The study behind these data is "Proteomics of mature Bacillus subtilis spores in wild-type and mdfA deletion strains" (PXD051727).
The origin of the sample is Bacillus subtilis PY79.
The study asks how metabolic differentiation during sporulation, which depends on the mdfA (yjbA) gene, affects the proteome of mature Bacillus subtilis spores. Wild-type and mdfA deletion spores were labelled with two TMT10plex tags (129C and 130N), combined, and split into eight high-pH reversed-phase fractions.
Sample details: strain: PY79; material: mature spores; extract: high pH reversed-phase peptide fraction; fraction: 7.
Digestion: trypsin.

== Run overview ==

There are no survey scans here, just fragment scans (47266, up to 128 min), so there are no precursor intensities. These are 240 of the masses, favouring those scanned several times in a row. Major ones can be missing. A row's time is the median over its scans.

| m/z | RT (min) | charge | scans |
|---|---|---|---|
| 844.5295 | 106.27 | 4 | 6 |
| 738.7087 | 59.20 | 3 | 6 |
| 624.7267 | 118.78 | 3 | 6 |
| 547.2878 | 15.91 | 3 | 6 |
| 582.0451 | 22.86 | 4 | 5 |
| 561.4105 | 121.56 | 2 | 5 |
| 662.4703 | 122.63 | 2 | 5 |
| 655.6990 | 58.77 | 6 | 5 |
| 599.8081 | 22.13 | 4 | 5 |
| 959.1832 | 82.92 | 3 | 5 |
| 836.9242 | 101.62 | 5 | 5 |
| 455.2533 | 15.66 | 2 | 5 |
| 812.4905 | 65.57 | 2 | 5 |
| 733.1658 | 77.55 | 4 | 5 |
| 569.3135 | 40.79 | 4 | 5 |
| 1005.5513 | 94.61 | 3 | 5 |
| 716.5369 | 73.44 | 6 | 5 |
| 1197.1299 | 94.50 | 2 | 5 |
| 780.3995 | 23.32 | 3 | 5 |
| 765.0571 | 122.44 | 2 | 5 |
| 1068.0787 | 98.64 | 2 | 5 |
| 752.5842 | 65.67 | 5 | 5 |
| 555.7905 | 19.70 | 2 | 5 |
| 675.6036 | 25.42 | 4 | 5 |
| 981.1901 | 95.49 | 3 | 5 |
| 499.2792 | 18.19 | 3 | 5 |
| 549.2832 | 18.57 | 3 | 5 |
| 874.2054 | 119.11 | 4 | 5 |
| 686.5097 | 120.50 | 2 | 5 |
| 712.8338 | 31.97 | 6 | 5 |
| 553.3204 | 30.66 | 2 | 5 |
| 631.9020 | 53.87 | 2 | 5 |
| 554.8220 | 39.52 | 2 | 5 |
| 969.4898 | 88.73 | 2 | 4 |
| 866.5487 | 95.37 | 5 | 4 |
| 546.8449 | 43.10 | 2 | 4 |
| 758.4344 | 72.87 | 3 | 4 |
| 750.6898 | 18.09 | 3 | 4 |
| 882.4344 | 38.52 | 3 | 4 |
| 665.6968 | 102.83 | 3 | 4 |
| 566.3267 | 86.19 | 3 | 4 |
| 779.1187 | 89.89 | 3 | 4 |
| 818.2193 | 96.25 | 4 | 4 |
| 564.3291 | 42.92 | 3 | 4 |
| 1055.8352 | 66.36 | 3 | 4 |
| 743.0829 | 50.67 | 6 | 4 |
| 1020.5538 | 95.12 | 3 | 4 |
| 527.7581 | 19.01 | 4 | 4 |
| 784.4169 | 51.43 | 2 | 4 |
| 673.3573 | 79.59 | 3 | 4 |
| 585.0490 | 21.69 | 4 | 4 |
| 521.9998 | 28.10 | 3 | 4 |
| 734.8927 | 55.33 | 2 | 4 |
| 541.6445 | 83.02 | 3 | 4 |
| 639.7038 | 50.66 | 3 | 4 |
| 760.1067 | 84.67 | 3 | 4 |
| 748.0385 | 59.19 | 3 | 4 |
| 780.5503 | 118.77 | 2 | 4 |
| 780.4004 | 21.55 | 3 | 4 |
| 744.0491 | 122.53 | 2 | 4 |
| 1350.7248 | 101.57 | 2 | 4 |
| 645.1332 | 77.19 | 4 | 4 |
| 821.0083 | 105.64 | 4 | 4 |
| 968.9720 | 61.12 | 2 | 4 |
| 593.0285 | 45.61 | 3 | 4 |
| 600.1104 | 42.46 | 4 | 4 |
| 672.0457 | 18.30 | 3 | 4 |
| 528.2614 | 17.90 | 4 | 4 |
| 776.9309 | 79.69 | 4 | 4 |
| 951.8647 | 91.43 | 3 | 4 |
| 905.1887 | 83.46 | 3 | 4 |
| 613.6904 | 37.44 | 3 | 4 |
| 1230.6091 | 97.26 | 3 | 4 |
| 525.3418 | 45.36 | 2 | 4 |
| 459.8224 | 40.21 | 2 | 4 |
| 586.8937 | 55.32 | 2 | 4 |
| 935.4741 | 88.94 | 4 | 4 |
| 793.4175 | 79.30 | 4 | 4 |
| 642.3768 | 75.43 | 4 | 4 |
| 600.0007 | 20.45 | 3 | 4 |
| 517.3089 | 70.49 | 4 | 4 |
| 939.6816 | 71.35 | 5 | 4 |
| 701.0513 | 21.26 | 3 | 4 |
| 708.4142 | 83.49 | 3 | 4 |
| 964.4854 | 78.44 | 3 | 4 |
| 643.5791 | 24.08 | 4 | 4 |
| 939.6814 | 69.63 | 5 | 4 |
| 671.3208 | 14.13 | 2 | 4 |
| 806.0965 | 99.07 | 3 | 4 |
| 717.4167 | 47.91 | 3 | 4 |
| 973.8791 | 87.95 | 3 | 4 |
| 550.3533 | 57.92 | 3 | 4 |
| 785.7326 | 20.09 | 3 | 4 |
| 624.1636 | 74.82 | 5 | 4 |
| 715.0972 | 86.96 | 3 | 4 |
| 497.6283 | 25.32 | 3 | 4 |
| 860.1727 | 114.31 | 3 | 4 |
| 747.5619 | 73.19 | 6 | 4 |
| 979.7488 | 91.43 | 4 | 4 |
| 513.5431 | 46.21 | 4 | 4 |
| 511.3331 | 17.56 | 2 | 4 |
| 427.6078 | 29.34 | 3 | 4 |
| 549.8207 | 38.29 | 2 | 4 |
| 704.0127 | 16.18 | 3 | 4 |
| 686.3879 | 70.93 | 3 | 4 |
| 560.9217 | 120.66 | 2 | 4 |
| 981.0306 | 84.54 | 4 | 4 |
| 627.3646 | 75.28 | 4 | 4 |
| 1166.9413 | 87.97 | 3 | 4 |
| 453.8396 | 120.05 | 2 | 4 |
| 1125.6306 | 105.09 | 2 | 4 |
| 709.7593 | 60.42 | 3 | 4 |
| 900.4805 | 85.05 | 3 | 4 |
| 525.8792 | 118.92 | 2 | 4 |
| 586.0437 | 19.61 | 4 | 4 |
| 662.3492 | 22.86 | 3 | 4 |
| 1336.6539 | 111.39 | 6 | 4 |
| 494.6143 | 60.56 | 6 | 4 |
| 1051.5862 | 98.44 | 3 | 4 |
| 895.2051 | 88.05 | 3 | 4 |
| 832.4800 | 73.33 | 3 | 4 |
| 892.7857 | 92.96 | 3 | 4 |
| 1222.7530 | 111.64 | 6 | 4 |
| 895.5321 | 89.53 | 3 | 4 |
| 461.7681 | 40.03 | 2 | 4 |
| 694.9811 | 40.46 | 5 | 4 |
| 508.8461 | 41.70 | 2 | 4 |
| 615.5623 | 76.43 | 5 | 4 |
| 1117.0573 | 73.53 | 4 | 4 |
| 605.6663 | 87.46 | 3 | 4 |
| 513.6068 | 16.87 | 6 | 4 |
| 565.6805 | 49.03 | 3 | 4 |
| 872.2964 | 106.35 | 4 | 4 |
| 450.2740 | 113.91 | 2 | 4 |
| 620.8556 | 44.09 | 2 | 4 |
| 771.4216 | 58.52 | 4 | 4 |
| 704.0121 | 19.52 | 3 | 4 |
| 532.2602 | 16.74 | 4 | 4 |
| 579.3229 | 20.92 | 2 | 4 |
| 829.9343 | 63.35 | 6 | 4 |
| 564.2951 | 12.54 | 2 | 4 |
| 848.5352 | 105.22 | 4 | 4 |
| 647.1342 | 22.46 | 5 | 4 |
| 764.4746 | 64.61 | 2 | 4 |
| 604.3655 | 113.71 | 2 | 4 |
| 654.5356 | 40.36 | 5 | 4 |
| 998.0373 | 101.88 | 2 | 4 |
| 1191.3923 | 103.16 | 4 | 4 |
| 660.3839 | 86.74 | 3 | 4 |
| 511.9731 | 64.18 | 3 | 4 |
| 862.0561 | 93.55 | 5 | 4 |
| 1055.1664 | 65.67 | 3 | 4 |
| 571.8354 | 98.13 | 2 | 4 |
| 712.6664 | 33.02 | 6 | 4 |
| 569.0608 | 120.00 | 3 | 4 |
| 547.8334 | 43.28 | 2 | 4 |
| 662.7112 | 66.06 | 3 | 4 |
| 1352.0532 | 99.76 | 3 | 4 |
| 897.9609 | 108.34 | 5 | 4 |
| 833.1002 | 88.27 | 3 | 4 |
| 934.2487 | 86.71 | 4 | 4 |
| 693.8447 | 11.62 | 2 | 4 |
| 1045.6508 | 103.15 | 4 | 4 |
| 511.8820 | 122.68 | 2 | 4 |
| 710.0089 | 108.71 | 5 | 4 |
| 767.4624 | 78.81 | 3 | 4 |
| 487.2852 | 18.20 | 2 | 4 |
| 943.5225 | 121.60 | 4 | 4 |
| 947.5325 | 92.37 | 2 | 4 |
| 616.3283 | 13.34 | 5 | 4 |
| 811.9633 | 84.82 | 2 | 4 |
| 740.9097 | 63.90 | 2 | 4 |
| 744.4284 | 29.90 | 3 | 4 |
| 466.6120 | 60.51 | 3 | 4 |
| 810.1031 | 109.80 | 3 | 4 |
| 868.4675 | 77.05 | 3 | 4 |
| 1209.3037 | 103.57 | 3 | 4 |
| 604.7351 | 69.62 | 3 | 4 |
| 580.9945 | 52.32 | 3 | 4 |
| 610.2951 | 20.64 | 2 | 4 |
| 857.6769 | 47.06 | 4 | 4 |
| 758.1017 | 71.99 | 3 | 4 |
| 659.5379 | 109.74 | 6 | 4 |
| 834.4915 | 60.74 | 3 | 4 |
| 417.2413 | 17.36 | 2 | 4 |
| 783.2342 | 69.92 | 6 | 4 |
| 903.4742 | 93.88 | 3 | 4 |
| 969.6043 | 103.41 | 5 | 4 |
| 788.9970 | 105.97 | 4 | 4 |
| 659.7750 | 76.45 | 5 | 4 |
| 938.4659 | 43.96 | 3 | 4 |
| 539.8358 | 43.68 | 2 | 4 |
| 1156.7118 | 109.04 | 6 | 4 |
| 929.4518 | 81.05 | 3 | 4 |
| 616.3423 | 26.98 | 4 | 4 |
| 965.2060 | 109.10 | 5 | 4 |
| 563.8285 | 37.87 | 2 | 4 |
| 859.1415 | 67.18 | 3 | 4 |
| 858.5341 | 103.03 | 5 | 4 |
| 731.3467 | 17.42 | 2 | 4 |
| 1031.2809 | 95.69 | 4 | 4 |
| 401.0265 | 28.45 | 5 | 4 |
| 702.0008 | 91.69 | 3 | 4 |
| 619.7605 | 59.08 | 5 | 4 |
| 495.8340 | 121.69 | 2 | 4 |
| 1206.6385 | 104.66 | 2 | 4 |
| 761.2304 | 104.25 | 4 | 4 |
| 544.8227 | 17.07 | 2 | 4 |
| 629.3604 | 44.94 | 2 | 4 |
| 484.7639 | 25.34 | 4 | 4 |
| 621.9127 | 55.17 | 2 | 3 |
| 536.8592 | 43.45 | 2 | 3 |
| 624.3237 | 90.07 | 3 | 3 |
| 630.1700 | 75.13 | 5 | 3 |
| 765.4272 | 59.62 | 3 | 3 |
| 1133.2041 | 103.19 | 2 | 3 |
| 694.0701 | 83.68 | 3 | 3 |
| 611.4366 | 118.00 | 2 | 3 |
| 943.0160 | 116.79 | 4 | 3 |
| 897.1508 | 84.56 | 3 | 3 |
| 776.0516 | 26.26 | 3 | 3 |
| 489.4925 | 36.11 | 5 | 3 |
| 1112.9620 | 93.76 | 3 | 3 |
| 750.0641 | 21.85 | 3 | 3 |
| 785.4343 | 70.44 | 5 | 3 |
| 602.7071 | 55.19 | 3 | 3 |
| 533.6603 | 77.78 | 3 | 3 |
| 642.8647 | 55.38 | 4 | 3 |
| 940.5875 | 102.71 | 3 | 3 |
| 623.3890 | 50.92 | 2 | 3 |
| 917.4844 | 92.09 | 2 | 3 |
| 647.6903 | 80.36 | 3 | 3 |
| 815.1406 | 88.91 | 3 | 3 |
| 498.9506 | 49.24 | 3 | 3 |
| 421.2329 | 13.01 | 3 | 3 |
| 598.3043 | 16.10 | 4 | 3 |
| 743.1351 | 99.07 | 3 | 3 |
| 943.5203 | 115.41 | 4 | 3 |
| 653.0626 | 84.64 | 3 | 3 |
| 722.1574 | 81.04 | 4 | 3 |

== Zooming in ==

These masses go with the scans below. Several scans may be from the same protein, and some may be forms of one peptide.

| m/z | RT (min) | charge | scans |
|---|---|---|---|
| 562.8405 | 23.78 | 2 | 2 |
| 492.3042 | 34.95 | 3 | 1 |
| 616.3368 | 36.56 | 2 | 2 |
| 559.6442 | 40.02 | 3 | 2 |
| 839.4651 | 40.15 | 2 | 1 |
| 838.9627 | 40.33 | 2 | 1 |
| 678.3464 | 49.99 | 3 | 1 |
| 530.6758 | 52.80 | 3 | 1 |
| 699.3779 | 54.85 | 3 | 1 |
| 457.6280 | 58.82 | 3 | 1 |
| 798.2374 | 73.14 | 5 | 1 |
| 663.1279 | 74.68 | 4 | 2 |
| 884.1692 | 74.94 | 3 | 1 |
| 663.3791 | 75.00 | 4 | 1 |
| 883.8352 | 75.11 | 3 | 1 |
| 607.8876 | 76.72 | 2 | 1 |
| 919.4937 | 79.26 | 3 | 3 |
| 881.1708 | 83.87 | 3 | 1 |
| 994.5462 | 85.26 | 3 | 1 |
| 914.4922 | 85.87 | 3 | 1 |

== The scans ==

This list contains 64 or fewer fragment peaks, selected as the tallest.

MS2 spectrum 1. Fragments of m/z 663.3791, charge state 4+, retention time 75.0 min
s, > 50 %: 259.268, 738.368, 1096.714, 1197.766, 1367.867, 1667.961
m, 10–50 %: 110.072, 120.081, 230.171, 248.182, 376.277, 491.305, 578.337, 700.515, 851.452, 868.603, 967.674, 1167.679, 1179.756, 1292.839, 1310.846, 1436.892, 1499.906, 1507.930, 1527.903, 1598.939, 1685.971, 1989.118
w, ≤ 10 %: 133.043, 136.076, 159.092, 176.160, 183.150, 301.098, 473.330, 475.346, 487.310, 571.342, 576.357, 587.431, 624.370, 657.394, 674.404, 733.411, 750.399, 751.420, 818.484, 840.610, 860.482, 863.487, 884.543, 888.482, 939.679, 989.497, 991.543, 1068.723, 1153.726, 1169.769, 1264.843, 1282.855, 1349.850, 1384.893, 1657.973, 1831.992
Fragment matches:
| m/z | ion |
|---|---|
| 376.277 | y1 +K(+229.16) |
| 491.305 | y2 +D |
| 578.337 | y3 +S |
| 738.368 | y4 +C(+57.02) |
| 851.452 | y5 +I |
| 587.431 | b1 +(+229.16)-K(+229.16) |
| 700.515 | b2 +L |
| 868.603 | b4 +PA |
| 967.674 | b5 +V |
| 1096.714 | b6 +E |
| 1197.766 | b7 +T |
| 1310.846 | b8 +L |
| 1367.867 | b9 +G |
| 1527.903 | b10 +C(+57.02) |
| 1598.939 | b11 +A |
| 1685.971 | b12 +S |
| 1179.756 | b7-H2O |
| 1292.839 | b8-H2O |
| 1349.850 | b9-H2O |
| 1667.961 | b12-H2O |
| 840.610 | a4 |
| 939.679 | a5 |
| 1068.723 | a6 |
| 1169.769 | a7 |
| 1282.855 | a8 |
| 1499.906 | a10 |
| 1657.973 | a12 |
| 133.043 | immonium C(cam) |
| 230.171 | whole tag |
Peptide call: (+229.16)-K(+229.16)LPAVETLGC(+57.02)ASIIC(+57.02)SDK(+229.16) with an M+1 precursor (confident)

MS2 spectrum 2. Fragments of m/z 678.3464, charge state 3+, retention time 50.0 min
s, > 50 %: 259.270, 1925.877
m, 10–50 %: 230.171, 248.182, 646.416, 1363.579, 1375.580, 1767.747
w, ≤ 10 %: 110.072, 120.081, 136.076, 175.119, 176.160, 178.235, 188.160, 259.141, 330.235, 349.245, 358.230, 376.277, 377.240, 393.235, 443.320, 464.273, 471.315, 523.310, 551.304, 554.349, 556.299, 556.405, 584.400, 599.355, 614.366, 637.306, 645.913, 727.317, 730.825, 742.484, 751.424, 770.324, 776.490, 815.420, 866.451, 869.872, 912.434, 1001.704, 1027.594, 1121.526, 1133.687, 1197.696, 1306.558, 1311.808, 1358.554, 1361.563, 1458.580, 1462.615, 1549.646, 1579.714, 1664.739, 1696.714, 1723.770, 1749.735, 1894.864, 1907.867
Fragment matches: -
Peptide call: not identified

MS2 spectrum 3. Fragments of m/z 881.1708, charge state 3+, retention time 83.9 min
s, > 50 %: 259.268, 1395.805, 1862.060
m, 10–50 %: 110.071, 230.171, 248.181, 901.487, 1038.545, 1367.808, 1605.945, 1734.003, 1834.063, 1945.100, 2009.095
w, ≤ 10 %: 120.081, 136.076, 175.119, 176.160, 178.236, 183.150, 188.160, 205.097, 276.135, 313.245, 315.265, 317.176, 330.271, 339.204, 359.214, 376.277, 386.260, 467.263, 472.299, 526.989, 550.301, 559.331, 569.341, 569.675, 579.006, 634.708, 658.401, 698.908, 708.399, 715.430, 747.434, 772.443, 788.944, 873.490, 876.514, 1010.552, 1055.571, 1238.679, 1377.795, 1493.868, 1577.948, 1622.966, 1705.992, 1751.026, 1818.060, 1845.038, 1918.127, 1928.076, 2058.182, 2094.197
Fragment matches:
| m/z | ion |
|---|---|
| 359.214 | b1 +(+229.16)-E |
| 472.299 | b2 +I |
| 559.331 | b3 +S |
| 658.401 | b4 +V |
| 772.443 | b5 +N |
| 901.487 | b6 +E |
| 1038.545 | b7 +H |
| 1395.805 | b8 +K(+229.16) |
| 1605.945 | b10 +PL |
| 1734.003 | b11 +Q |
| 1862.060 | b12 +Q |
| 2009.095 | b13 +M(+15.99) |
| 1377.795 | b8-H2O |
| 1845.038 | b12-NH3 |
| 1945.100 | b13-CH4SO |
| 2058.182 | b14-CH4SO |
| 873.490 | a6 |
| 1010.552 | a7 |
| 1367.808 | a8 |
| 1577.948 | a10 |
| 1834.063 | a12 |
| 205.097 | internal-FG |
| 276.135 | internal-FGA |
| 339.204 | internal-PLQ |
| 467.263 | internal-PLQQ |
| 110.071 | immonium H |
| 120.081 | immonium F |
| 230.171 | whole tag |
Peptide call: (+229.16)-EISVNEHK(+229.16)PLQQM(+15.99)LLFGAL (fairly confident)

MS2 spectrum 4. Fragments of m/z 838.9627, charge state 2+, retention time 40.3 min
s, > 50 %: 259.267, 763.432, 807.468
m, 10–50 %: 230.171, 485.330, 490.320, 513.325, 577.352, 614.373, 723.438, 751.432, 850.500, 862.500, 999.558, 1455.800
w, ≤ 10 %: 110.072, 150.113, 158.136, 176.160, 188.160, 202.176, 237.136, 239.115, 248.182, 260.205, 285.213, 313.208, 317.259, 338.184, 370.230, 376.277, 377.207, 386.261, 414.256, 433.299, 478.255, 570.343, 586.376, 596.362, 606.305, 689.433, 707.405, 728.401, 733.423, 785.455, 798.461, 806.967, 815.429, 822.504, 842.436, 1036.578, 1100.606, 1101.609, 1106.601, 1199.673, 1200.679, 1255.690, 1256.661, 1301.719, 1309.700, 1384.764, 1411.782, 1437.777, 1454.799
Fragment matches:
| m/z | ion |
|---|---|
| 376.277 | y1 +K(+229.16) |
| 433.299 | y2 +G |
| 490.320 | y3 +G |
| 577.352 | y4 +S |
| 763.432 | y5 +W |
| 862.500 | y6 +V |
| 999.558 | y7 +H |
| 1100.606 | y8 +T |
| 1199.673 | y9 +V |
| 377.207 | b1 +(+229.16)-M(+15.99) |
| 478.255 | b2 +T |
| 815.429 | b5 +VTH |
| 414.256 | b2-CH4SO |
| 513.325 | b3-CH4SO |
| 614.373 | b4-CH4SO |
| 751.432 | b5-CH4SO |
| 850.500 | b6-CH4SO |
| 1036.578 | b7-CH4SO |
| 806.967 | prec-CH4SO(2+) |
| 338.184 | internal-VTH |
| 110.072 | immonium H |
| 230.171 | whole tag |
| 1101.609 | y8 isotope |
Peptide call: (+229.16)-M(+15.99)TVTHVWSGGK(+229.16) (confident)

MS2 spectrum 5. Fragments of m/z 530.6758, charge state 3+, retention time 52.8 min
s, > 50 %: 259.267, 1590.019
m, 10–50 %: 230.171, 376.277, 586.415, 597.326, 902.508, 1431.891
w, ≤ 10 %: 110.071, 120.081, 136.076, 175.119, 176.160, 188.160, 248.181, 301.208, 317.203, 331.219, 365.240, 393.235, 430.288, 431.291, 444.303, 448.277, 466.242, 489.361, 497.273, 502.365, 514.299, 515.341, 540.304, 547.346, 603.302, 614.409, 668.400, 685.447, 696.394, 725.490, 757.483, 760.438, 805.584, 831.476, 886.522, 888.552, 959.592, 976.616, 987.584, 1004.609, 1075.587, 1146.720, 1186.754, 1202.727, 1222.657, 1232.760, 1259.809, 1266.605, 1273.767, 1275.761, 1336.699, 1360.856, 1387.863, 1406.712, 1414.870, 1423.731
Fragment matches:
| m/z | ion |
|---|---|
| 376.277 | y1 +K(+229.16) |
| 489.361 | y2 +I |
| 586.415 | y3 +P |
| 976.616 | y6 +AYR |
| 1146.720 | y8 +AV |
| 1259.809 | y9 +I |
| 331.219 | b1 +(+229.16)-T |
| 444.303 | b2 +I |
| 515.341 | b3 +A |
| 614.409 | b4 +V |
| 685.447 | b5 +A |
| 1004.609 | b7 +YR |
| 725.490 | y4-NH3 |
| 888.552 | y5-NH3 |
| 959.592 | y6-NH3 |
| 987.584 | b7-NH3 |
| 1590.019 | prec |
| 136.076 | immonium Y |
| 230.171 | whole tag |
Peptide call: (+229.16)-TIAVAYRPIK(+229.16) (confident)

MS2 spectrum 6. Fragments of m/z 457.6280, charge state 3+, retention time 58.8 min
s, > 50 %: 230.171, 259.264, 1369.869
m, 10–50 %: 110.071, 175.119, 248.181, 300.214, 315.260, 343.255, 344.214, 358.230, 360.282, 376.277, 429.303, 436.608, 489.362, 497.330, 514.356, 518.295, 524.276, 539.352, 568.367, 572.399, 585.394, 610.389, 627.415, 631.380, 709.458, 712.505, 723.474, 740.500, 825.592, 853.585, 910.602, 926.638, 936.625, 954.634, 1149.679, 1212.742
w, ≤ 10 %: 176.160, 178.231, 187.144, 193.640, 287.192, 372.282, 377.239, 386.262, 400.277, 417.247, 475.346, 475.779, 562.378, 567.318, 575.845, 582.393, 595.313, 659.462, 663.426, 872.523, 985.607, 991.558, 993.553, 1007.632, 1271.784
Fragment matches:
| m/z | ion |
|---|---|
| 175.119 | y1 +R |
| 417.247 | y3 +IE |
| 518.295 | y4 +T |
| 631.380 | y5 +L |
| 872.523 | y8 +GAL |
| 985.607 | y9 +I |
| 193.640 | b1(2+) +(+229.16)-R |
| 627.415 | b4 +IGA |
| 740.500 | b5 +L |
| 853.585 | b6 +L |
| 954.634 | b7 +T |
| 539.352 | b3-NH3 |
| 610.389 | b4-NH3 |
| 723.474 | b5-NH3 |
| 936.625 | b7-H2O |
| 712.505 | a5 |
| 825.592 | a6 |
| 926.638 | a7 |
| 230.171 | whole tag |
Peptide call: (+229.16)-RIGALLTIER (confident)

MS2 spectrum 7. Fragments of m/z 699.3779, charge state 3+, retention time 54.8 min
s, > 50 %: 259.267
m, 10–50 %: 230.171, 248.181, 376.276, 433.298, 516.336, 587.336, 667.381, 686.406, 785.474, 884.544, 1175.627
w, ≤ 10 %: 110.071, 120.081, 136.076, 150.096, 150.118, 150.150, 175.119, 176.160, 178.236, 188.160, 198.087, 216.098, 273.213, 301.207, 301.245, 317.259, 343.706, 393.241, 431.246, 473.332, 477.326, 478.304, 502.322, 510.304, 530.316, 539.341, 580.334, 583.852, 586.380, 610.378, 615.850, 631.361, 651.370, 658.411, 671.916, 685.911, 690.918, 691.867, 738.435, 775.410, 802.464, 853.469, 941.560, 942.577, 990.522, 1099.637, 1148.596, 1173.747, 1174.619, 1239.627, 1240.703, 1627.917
Fragment matches:
| m/z | ion |
|---|---|
| 376.276 | y1 +K(+229.16) |
| 433.298 | y2 +G |
| 580.334 | y3 +M(+15.99) |
| 651.370 | y4 +A |
| 431.246 | b3 +(+229.16)-GSG |
| 530.316 | b4 +V |
| 587.336 | b5 +G |
| 686.406 | b6 +V |
| 785.474 | b7 +V |
| 884.544 | b8 +V |
| 941.560 | b9 +G |
| 1099.637 | b11 +TG |
| 516.336 | y3-CH4SO |
| 802.464 | y6-CH4SO |
| 990.522 | y8-CH4SO |
| 1148.596 | y10-CH4SO |
| 502.322 | a4 |
| 658.411 | a6 |
| 198.087 | internal-GTG-H2O |
| 216.098 | internal-GTG |
| 230.171 | whole tag |
Peptide call: (+229.16)-GSGVGVVVGTGMNTAM(+15.99)GK(+229.16) (confident)

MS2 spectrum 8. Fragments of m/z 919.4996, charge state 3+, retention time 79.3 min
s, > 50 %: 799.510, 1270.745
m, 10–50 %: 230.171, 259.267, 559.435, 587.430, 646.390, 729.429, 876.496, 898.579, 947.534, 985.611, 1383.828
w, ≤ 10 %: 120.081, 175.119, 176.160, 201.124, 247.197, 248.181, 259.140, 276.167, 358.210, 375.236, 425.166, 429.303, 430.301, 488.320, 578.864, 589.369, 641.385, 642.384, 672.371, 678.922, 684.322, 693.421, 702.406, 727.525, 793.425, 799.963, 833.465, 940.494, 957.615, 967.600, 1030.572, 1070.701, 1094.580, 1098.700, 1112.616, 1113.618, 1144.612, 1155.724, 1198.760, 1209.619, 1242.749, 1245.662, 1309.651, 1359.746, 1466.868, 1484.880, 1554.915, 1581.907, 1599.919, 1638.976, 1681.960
Fragment matches:
| m/z | ion |
|---|---|
| 175.119 | y1 +R |
| 276.167 | y2 +T |
| 375.236 | y3 +V |
| 488.320 | y4 +I |
| 589.369 | y5 +T |
| 646.390 | y6 +G |
| 793.425 | y7 +M(+15.99) |
| 940.494 | y8 +F |
| 587.430 | b1 +(+229.16)-K(+229.16) |
| 799.510 | b3 +PD |
| 898.579 | b4 +V |
| 985.611 | b5 +S |
| 1098.700 | b6 +L |
| 1155.724 | b7 +G |
| 1270.745 | b8 +D |
| 1383.828 | b9 +I |
| 1484.880 | b10 +T |
| 799.963 | b11(2+) +N |
| 259.140 | y2-NH3 |
| 358.210 | y3-NH3 |
| 729.429 | y7-CH4SO |
| 876.496 | y8-CH4SO |
| 947.534 | y9-CH4SO |
| 967.600 | b5-H2O |
| 1466.868 | b10-H2O |
| 1581.907 | b11-NH3 |
| 1681.960 | b12-CH4SO |
| 559.435 | a1 |
| 957.615 | a5 |
| 1070.701 | a6 |
| 1242.749 | a8 |
| 201.124 | internal-SL |
| 120.081 | immonium F |
| 230.171 | whole tag |
Peptide call: (+229.16)-K(+229.16)PDVSLGDITNM(+15.99)AFM(+15.99)GTIVTR (confident)

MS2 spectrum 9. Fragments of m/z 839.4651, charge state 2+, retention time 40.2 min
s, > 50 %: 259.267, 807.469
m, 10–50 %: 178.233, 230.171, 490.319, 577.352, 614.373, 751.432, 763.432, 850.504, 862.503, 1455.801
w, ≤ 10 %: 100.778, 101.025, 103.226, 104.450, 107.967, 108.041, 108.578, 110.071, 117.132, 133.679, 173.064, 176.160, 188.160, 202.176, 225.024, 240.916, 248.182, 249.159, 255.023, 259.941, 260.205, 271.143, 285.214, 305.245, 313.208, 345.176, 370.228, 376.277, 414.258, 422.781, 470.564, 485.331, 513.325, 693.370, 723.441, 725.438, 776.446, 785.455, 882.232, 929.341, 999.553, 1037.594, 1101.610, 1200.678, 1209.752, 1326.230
Fragment matches:
| m/z | ion |
|---|---|
| 376.277 | y1 +K(+229.16) |
| 490.319 | y3 +GG |
| 577.352 | y4 +S |
| 763.432 | y5 +W |
| 862.503 | y6 +V |
| 999.553 | y7 +H |
| 414.258 | b2-CH4SO |
| 513.325 | b3-CH4SO |
| 614.373 | b4-CH4SO |
| 751.432 | b5-CH4SO |
| 850.504 | b6-CH4SO |
| 110.071 | immonium H |
| 230.171 | whole tag |
Peptide call: (+229.16)-M(+15.99)TVTHVWSGGK(+229.16) with an M+1 precursor (confident)

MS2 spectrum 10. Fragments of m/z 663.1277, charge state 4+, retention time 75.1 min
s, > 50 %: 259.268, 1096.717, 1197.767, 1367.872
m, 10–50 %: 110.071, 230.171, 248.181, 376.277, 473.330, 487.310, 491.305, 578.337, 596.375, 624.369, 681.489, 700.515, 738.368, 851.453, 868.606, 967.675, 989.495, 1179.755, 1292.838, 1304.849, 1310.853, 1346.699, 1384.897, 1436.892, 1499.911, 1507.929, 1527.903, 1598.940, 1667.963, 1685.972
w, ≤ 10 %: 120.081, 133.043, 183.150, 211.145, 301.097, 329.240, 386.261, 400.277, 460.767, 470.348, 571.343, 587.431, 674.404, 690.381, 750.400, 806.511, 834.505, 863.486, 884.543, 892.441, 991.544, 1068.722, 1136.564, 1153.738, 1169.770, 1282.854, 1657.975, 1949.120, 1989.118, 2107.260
Fragment matches:
| m/z | ion |
|---|---|
| 376.277 | y1 +K(+229.16) |
| 491.305 | y2 +D |
| 578.337 | y3 +S |
| 738.368 | y4 +C(+57.02) |
| 851.453 | y5 +I |
| 587.431 | b1 +(+229.16)-K(+229.16) |
| 700.515 | b2 +L |
| 868.606 | b4 +PA |
| 967.675 | b5 +V |
| 1096.717 | b6 +E |
| 1197.767 | b7 +T |
| 1310.853 | b8 +L |
| 1367.872 | b9 +G |
| 1527.903 | b10 +C(+57.02) |
| 1598.940 | b11 +A |
| 1685.972 | b12 +S |
| 1179.755 | b7-H2O |
| 1292.838 | b8-H2O |
| 1667.963 | b12-H2O |
| 1068.722 | a6 |
| 1169.770 | a7 |
| 1282.854 | a8 |
| 1499.911 | a10 |
| 1657.975 | a12 |
| 183.150 | internal-LP-CO |
| 211.145 | internal-LP |
| 133.043 | immonium C(cam) |
| 230.171 | whole tag |
Peptide call: (+229.16)-K(+229.16)LPAVETLGC(+57.02)ASIIC(+57.02)SDK(+229.16) (confident)

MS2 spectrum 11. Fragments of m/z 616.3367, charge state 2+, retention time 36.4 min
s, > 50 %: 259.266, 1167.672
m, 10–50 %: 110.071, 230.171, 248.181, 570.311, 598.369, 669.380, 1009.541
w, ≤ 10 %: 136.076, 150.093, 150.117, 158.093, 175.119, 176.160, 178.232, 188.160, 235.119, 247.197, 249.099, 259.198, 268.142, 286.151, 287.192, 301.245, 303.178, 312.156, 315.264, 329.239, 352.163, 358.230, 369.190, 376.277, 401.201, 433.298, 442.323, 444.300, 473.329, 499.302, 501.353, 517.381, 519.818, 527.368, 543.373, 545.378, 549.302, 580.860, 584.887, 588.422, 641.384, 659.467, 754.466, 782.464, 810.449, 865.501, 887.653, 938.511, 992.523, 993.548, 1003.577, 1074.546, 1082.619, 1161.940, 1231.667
Fragment matches:
| m/z | ion |
|---|---|
| 175.119 | y1 +R |
| 303.178 | y2 +Q |
| 287.192 | b1 +(+229.16)-G |
| 358.230 | b2 +A |
| 570.311 | b4 +PD |
| 669.380 | b5 +V |
| 782.464 | b6 +L |
| 158.093 | y1-NH3 |
| 286.151 | y2-NH3 |
| 499.302 | y4-CH4SO |
| 598.369 | y5-CH4SO |
| 810.449 | y7-CH4SO |
| 865.501 | b7-CH4SO |
| 259.198 | a1 |
| 641.384 | a5 |
| 754.466 | a6 |
| 1231.667 | prec |
| 230.171 | whole tag |
Peptide call: (+229.16)-GAPDVLM(+15.99)QR (fairly confident)

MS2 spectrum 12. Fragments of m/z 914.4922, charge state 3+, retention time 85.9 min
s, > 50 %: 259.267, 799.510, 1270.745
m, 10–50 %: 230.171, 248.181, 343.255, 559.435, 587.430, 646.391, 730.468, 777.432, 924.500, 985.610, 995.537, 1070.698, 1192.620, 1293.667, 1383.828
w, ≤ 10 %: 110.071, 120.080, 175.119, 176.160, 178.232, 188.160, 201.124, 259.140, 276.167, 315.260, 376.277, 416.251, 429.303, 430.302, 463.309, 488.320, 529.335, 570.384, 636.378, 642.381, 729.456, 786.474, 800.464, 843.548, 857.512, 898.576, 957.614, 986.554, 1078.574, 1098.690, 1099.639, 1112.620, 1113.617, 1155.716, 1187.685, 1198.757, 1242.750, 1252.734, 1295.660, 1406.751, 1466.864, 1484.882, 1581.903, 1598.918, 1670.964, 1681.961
Relative to scan 8, this peptide measures about 15.02 Da lighter. The peaks in common include scan 8's b7, b8, b9, b10, y1, y2, y4 and y6.
Fragment matches:
| m/z | ion |
|---|---|
| 175.119 | y1 +R |
| 276.167 | y2 +T |
| 488.320 | y4 +IV |
| 646.391 | y6 +GT |
| 777.432 | y7 +M |
| 924.500 | y8 +F |
| 995.537 | y9 +A |
| 587.430 | b1 +(+229.16)-K(+229.16) |
| 799.510 | b3 +PD |
| 898.576 | b4 +V |
| 985.610 | b5 +S |
| 1098.690 | b6 +L |
| 1155.716 | b7 +G |
| 1270.745 | b8 +D |
| 1383.828 | b9 +I |
| 1484.882 | b10 +T |
| 259.140 | y2-NH3 |
| 1078.574 | y10-CH4SO |
| 1252.734 | b8-H2O |
| 1466.864 | b10-H2O |
| 1581.903 | b11-H2O |
| 559.435 | a1 |
| 957.614 | a5 |
| 1070.698 | a6 |
| 1242.750 | a8 |
| 201.124 | internal-SL |
| 120.080 | immonium F |
| 230.171 | whole tag |
Peptide call: (+229.16)-K(+229.16)PDVSLGDITN(+0.98)M(+15.99)AFMGTIVTR (tentative); (+229.16)-K(+229.16)PDVSLGDITNM(+15.99)AFMGTIVTR with an M+1 precursor (doubtful)

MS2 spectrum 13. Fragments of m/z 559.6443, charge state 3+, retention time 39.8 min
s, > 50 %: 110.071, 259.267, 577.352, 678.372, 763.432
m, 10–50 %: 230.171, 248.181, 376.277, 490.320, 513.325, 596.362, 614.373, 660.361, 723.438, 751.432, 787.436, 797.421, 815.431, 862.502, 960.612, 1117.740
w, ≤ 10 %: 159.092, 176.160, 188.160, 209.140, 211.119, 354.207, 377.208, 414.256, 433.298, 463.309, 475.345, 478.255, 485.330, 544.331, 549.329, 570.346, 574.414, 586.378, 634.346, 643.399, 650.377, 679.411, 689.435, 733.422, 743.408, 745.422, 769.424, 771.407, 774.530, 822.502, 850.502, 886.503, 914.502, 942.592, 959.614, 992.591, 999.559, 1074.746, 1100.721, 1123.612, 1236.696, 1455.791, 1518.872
Same neutral mass as scan 4, in a different charge state. Shared peaks include that scan's b5, y1, y2, y3, y4, y5, y6 and y7.
Fragment matches:
| m/z | ion |
|---|---|
| 376.277 | y1 +K(+229.16) |
| 433.298 | y2 +G |
| 490.320 | y3 +G |
| 577.352 | y4 +S |
| 763.432 | y5 +W |
| 862.502 | y6 +V |
| 999.559 | y7 +H |
| 377.208 | b1 +(+229.16)-M(+15.99) |
| 478.255 | b2 +T |
| 678.372 | b4 +VT |
| 815.431 | b5 +H |
| 914.502 | b6 +V |
| 745.422 | y5-H2O |
| 414.256 | b2-CH4SO |
| 513.325 | b3-CH4SO |
| 614.373 | b4-CH4SO |
| 660.361 | b4-H2O |
| 751.432 | b5-CH4SO |
| 797.421 | b5-H2O |
| 850.502 | b6-CH4SO |
| 1123.612 | b8-CH4SO |
| 549.329 | a3 |
| 650.377 | a4 |
| 787.436 | a5 |
| 886.503 | a6 |
| 110.071 | immonium H |
| 159.092 | immonium W |
| 230.171 | whole tag |
Peptide call: (+229.16)-M(+15.99)TVTHVWSGGK(+229.16) (confident)

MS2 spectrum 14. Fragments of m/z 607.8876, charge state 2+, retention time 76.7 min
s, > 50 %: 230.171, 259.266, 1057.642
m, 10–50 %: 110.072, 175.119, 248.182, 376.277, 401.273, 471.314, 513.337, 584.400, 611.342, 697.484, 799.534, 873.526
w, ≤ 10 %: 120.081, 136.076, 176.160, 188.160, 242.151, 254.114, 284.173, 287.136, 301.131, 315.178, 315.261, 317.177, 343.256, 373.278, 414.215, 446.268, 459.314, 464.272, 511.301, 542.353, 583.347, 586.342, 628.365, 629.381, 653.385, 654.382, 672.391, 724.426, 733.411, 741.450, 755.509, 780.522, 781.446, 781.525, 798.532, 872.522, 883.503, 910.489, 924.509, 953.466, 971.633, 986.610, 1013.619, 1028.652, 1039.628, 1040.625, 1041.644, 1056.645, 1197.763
Relative to scan 6, this peptide measures about 156.10 Da lighter. The peaks in common include scan 6's y1 and y8. Shifted by that mass: that scan's b4 to 471.314 (b3 here), b5 to 584.400 (b4 here), b6 to 697.484 (b5 here), b7 to 798.532 (b6 here).
Fragment matches:
| m/z | ion |
|---|---|
| 175.119 | y1 +R |
| 872.522 | y8 |
| 343.256 | b1 +(+229.16)-I |
| 471.314 | b3 +GA |
| 584.400 | b4 +L |
| 697.484 | b5 +L |
| 798.532 | b6 +T |
| 287.136 | y2-NH3 |
| 780.522 | b6-H2O |
| 315.261 | a1 |
| 230.171 | whole tag |
Peptide call: (+229.16)-IGALLTIER (fairly confident)
Likely co-fragmented peptide: (+229.16)-SFFIGELQM(+15.99)M(+15.99)K(+229.16) [z=3] - y1 376.277, b2 464.272, b3 611.342, b4 724.426, b5 781.446, b6 910.489

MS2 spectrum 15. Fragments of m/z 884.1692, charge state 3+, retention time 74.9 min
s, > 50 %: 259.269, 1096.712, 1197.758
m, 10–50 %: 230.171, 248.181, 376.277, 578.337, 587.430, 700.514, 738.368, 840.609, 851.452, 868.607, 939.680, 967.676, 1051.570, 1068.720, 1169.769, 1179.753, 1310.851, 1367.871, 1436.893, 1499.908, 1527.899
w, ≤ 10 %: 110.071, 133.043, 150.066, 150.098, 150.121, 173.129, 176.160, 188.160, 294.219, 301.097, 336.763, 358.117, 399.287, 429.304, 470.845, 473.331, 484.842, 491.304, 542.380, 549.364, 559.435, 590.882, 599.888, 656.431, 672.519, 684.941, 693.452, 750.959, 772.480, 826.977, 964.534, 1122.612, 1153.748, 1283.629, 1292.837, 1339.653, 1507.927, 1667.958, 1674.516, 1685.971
Fragment matches:
| m/z | ion |
|---|---|
| 376.277 | y1 +K(+229.16) |
| 491.304 | y2 +D |
| 578.337 | y3 +S |
| 738.368 | y4 +C(+57.02) |
| 851.452 | y5 +I |
| 964.534 | y6 +I |
| 1051.570 | y7 +S |
| 1122.612 | y8 +A |
| 1339.653 | y10 +GC(+57.02) |
| 587.430 | b1 +(+229.16)-K(+229.16) |
| 294.219 | b1(2+) |
| 700.514 | b2 +L |
| 399.287 | b3(2+) +P |
| 868.607 | b4 +A |
| 967.676 | b5 +V |
| 1096.712 | b6 +E |
| 1197.758 | b7 +T |
| 1310.851 | b8 +L |
| 1367.871 | b9 +G |
| 1527.899 | b10 +C(+57.02) |
| 1685.971 | b12 +AS |
| 1179.753 | b7-H2O |
| 1292.837 | b8-H2O |
| 1667.958 | b12-H2O |
| 559.435 | a1 |
| 672.519 | a2 |
| 840.609 | a4 |
| 939.680 | a5 |
| 1068.720 | a6 |
| 1169.769 | a7 |
| 1499.908 | a10 |
| 133.043 | immonium C(cam) |
| 230.171 | whole tag |
Peptide call: (+229.16)-K(+229.16)LPAVETLGC(+57.02)ASIIC(+57.02)SDK(+229.16) with an M+1 precursor (confident)

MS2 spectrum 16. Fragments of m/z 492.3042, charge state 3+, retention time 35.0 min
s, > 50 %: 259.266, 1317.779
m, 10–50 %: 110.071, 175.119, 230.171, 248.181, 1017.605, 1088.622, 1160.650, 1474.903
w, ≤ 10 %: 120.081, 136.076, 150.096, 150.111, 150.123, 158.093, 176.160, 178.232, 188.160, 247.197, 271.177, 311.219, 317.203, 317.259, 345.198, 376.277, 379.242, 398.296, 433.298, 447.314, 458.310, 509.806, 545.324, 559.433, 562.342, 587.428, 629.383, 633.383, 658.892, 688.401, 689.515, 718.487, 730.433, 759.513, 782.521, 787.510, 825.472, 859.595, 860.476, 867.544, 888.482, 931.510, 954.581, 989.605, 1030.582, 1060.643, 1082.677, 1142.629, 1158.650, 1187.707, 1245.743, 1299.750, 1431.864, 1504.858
Fragment matches:
| m/z | ion |
|---|---|
| 175.119 | y1 +R |
| 458.310 | y4 +AVL |
| 688.401 | y6 +TE |
| 888.482 | y8 +AE |
| 587.428 | b1 +(+229.16)-K(+229.16) |
| 787.510 | b3 +AE |
| 1017.605 | b5 +TE |
| 1187.707 | b7 +AV |
| 158.093 | y1-NH3 |
| 271.177 | y2-NH3 |
| 559.433 | a1 |
| 759.513 | a3 |
| 989.605 | a5 |
| 1474.903 | prec |
| 230.171 | whole tag |
Peptide call: (+229.16)-K(+229.16)AETEAVLR (confident)

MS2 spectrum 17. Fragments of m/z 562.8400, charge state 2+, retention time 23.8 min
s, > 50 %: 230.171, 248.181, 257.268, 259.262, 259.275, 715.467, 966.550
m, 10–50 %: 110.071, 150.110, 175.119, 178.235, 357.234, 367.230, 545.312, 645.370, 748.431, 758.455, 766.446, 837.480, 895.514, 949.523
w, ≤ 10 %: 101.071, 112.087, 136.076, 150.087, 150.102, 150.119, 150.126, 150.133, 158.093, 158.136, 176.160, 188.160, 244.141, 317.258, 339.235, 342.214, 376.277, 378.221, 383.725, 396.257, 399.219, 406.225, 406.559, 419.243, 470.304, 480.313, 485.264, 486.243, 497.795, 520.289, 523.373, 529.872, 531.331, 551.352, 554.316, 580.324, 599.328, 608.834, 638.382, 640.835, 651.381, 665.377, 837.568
Fragment matches:
| m/z | ion |
|---|---|
| 175.119 | y1 +R |
| 645.370 | y6 |
| 758.455 | y7 +L |
| 367.230 | b1 +(+229.16)-H |
| 480.313 | b2 +L |
| 551.352 | b3 +A |
| 638.382 | b4 +S |
| 766.446 | b5 +Q |
| 383.725 | b5(2+) |
| 837.480 | b6 +A |
| 419.243 | b6(2+) |
| 158.093 | y1-NH3 |
| 342.214 | y3-NH3 |
| 748.431 | b5-H2O |
| 339.235 | a1 |
| 101.071 | immonium Q |
| 110.071 | immonium H |
| 112.087 | immonium R-NH3 |
| 230.171 | whole tag |
Peptide call: (+229.16)-HLASQALR (confident)

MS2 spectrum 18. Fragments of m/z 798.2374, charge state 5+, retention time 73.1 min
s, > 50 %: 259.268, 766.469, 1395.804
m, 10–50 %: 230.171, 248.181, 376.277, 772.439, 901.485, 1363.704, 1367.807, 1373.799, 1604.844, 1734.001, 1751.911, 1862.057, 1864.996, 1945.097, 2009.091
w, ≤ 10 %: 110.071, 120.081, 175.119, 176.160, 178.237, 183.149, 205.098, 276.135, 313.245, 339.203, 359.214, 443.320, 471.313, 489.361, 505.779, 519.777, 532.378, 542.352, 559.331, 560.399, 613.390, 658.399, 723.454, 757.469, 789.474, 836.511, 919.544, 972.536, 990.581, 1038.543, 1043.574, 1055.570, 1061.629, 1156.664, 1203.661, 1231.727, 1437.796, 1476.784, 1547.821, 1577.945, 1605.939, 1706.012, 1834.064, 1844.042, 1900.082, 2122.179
Fragment matches:
| m/z | ion |
|---|---|
| 175.119 | y1 +R |
| 532.378 | y2 +K(+229.16) |
| 1203.661 | y8 |
| 1363.704 | y9 +C(+57.02) |
| 1476.784 | y10 +L |
| 1547.821 | y11 +A |
| 1604.844 | y12 +G |
| 1751.911 | y13 +F |
| 1864.996 | y14 +L |
| 359.214 | b1 +(+229.16)-E |
| 559.331 | b3 +IS |
| 658.399 | b4 +V |
| 772.439 | b5 +N |
| 901.485 | b6 +E |
| 1038.543 | b7 +H |
| 519.777 | b7(2+) |
| 1395.804 | b8 +K(+229.16) |
| 1605.939 | b10 +PL |
| 1734.001 | b11 +Q |
| 1862.057 | b12 +Q |
| 2009.091 | b13 +M(+15.99) |
| 2122.179 | b14 +L |
| 1844.042 | b12-H2O |
| 1945.097 | b13-CH4SO |
| 1367.807 | a8 |
| 1577.945 | a10 |
| 1706.012 | a11 |
| 1834.064 | a12 |
| 205.098 | internal-FG |
| 276.135 | internal-FGA |
| 339.203 | internal-PLQ |
| 110.071 | immonium H |
| 120.081 | immonium F |
| 230.171 | whole tag |
Peptide call: (+229.16)-EISVNEHK(+229.16)PLQQM(+15.99)LLFGALC(+57.02)NNSNIEK(+229.16)R with an M+1 precursor (confident)

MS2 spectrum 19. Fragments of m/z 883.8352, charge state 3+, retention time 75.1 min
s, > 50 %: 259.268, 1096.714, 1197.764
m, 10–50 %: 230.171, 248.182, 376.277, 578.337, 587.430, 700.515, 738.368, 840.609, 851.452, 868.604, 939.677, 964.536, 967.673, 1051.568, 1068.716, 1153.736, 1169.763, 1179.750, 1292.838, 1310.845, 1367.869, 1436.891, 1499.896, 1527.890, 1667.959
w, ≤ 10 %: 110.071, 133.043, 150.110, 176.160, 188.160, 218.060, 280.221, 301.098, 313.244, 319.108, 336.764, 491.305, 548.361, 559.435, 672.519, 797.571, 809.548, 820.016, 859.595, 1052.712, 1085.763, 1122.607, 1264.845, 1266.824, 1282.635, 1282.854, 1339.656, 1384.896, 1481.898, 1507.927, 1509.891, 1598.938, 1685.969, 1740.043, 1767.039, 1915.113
The same neutral mass as scan 10, in a different charge state and at about the same time. Recurring here: that scan's b10, b11, b12, y1, y2, y3, y4 and y5.
Fragment matches:
| m/z | ion |
|---|---|
| 376.277 | y1 +K(+229.16) |
| 491.305 | y2 +D |
| 578.337 | y3 +S |
| 738.368 | y4 +C(+57.02) |
| 851.452 | y5 +I |
| 964.536 | y6 +I |
| 1051.568 | y7 +S |
| 1122.607 | y8 +A |
| 1282.635 | y9 +C(+57.02) |
| 1339.656 | y10 +G |
| 587.430 | b1 +(+229.16)-K(+229.16) |
| 700.515 | b2 +L |
| 797.571 | b3 +P |
| 868.604 | b4 +A |
| 967.673 | b5 +V |
| 1096.714 | b6 +E |
| 1197.764 | b7 +T |
| 1310.845 | b8 +L |
| 1367.869 | b9 +G |
| 1527.890 | b10 +C(+57.02) |
| 1598.938 | b11 +A |
| 1685.969 | b12 +S |
| 1179.750 | b7-H2O |
| 1292.838 | b8-H2O |
| 1509.891 | b10-H2O |
| 1667.959 | b12-H2O |
| 559.435 | a1 |
| 672.519 | a2 |
| 840.609 | a4 |
| 939.677 | a5 |
| 1068.716 | a6 |
| 1169.763 | a7 |
| 1282.854 | a8 |
| 218.060 | internal-GC(+57.02) |
| 301.098 | internal-C(+57.02)AS-H2O |
| 319.108 | internal-C(+57.02)AS |
| 133.043 | immonium C(cam) |
| 230.171 | whole tag |
Peptide call: (+229.16)-K(+229.16)LPAVETLGC(+57.02)ASIIC(+57.02)SDK(+229.16) (confident)

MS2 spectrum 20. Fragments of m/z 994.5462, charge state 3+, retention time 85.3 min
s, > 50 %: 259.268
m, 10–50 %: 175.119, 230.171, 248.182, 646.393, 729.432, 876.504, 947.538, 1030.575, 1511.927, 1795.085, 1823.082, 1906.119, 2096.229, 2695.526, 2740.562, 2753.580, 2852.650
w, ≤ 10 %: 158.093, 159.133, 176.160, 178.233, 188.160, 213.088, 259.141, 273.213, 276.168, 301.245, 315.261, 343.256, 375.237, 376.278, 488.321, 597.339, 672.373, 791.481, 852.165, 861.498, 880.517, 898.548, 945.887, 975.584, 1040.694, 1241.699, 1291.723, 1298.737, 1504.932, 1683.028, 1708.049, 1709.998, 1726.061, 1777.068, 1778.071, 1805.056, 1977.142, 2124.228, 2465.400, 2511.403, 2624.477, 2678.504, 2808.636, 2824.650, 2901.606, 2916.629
Fragment matches:
| m/z | ion |
|---|---|
| 175.119 | y1 +R |
| 276.168 | y2 +T |
| 375.237 | y3 +V |
| 488.321 | y4 +I |
| 646.393 | y6 +GT |
| 1040.694 | b5 |
| 1511.927 | b10 |
| 1726.061 | b12 +IT |
| 158.093 | y1-NH3 |
| 259.141 | y2-NH3 |
| 1708.049 | b12-H2O |
| 1823.082 | b13-NH3 |
| 230.171 | whole tag |
Peptide call: LK(+229.16)K(+229.16)PDVSLGDITNM(+15.99)AFMGTIVTR (tentative); LK(+229.16)K(+229.16)PDVSLGDITNMAFM(+15.99)GTIVTR (tentative)

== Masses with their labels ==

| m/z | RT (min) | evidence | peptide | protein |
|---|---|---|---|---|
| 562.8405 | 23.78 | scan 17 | (+229.16)-HLASQALR | yloB |
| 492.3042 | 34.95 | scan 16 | (+229.16)-K(+229.16)AETEAVLR | yloB |
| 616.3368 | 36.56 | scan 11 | (+229.16)-GAPDVLM(+15.99)QR | yloB |
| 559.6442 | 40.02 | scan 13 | (+229.16)-M(+15.99)TVTHVWSGGK(+229.16) | yloB |
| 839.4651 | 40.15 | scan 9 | (+229.16)-M(+15.99)TVTHVWSGGK(+229.16) with an M+1 precursor | yloB |
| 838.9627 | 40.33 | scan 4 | (+229.16)-M(+15.99)TVTHVWSGGK(+229.16) | yloB |
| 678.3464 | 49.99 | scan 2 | unlabelled | - |
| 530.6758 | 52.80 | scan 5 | (+229.16)-TIAVAYRPIK(+229.16) | yloB |
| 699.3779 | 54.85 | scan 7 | (+229.16)-GSGVGVVVGTGMNTAM(+15.99)GK(+229.16) | yloB |
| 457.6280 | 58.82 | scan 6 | (+229.16)-RIGALLTIER | cdaA |
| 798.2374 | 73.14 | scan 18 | (+229.16)-EISVNEHK(+229.16)PLQQM(+15.99)LLFGALC(+57.02)NNSNIEK(+229.16)R with an M+1 precursor | yloB |
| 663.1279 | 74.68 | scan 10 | (+229.16)-K(+229.16)LPAVETLGC(+57.02)ASIIC(+57.02)SDK(+229.16) | yloB |
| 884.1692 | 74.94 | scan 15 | (+229.16)-K(+229.16)LPAVETLGC(+57.02)ASIIC(+57.02)SDK(+229.16) with an M+1 precursor | yloB |
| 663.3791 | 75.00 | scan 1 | (+229.16)-K(+229.16)LPAVETLGC(+57.02)ASIIC(+57.02)SDK(+229.16) with an M+1 precursor | yloB |
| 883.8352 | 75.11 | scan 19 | (+229.16)-K(+229.16)LPAVETLGC(+57.02)ASIIC(+57.02)SDK(+229.16) | yloB |
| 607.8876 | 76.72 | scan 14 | (+229.16)-IGALLTIER | cdaA |
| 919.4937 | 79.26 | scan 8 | (+229.16)-K(+229.16)PDVSLGDITNM(+15.99)AFM(+15.99)GTIVTR | yloB |
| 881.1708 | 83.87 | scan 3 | (+229.16)-EISVNEHK(+229.16)PLQQM(+15.99)LLFGAL | yloB |
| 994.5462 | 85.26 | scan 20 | LK(+229.16)K(+229.16)PDVSLGDITNM(+15.99)AFMGTIVTR (site uncertain) | yloB |
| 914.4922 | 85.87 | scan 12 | (+229.16)-K(+229.16)PDVSLGDITN(+0.98)M(+15.99)AFMGTIVTR (uncertain) | yloB |

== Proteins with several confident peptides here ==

- Scans 1, 3, 4, 5, 7, 8, 9, 10, 11, 12, 13, 15, 16, 17, 18, 19 and 20: 11 peptides of Calcium-transporting ATPase (yloB, O34431). These scans cover residues 179-219, 310-327, 336-346, 367-394, 459-467 and 485-511 of its 890 residues.
- Scans 6 and 14: 2 peptides of Cyclic di-AMP synthase CdaA (cdaA, Q45589). These scans cover residues 127-136 of its 273 residues.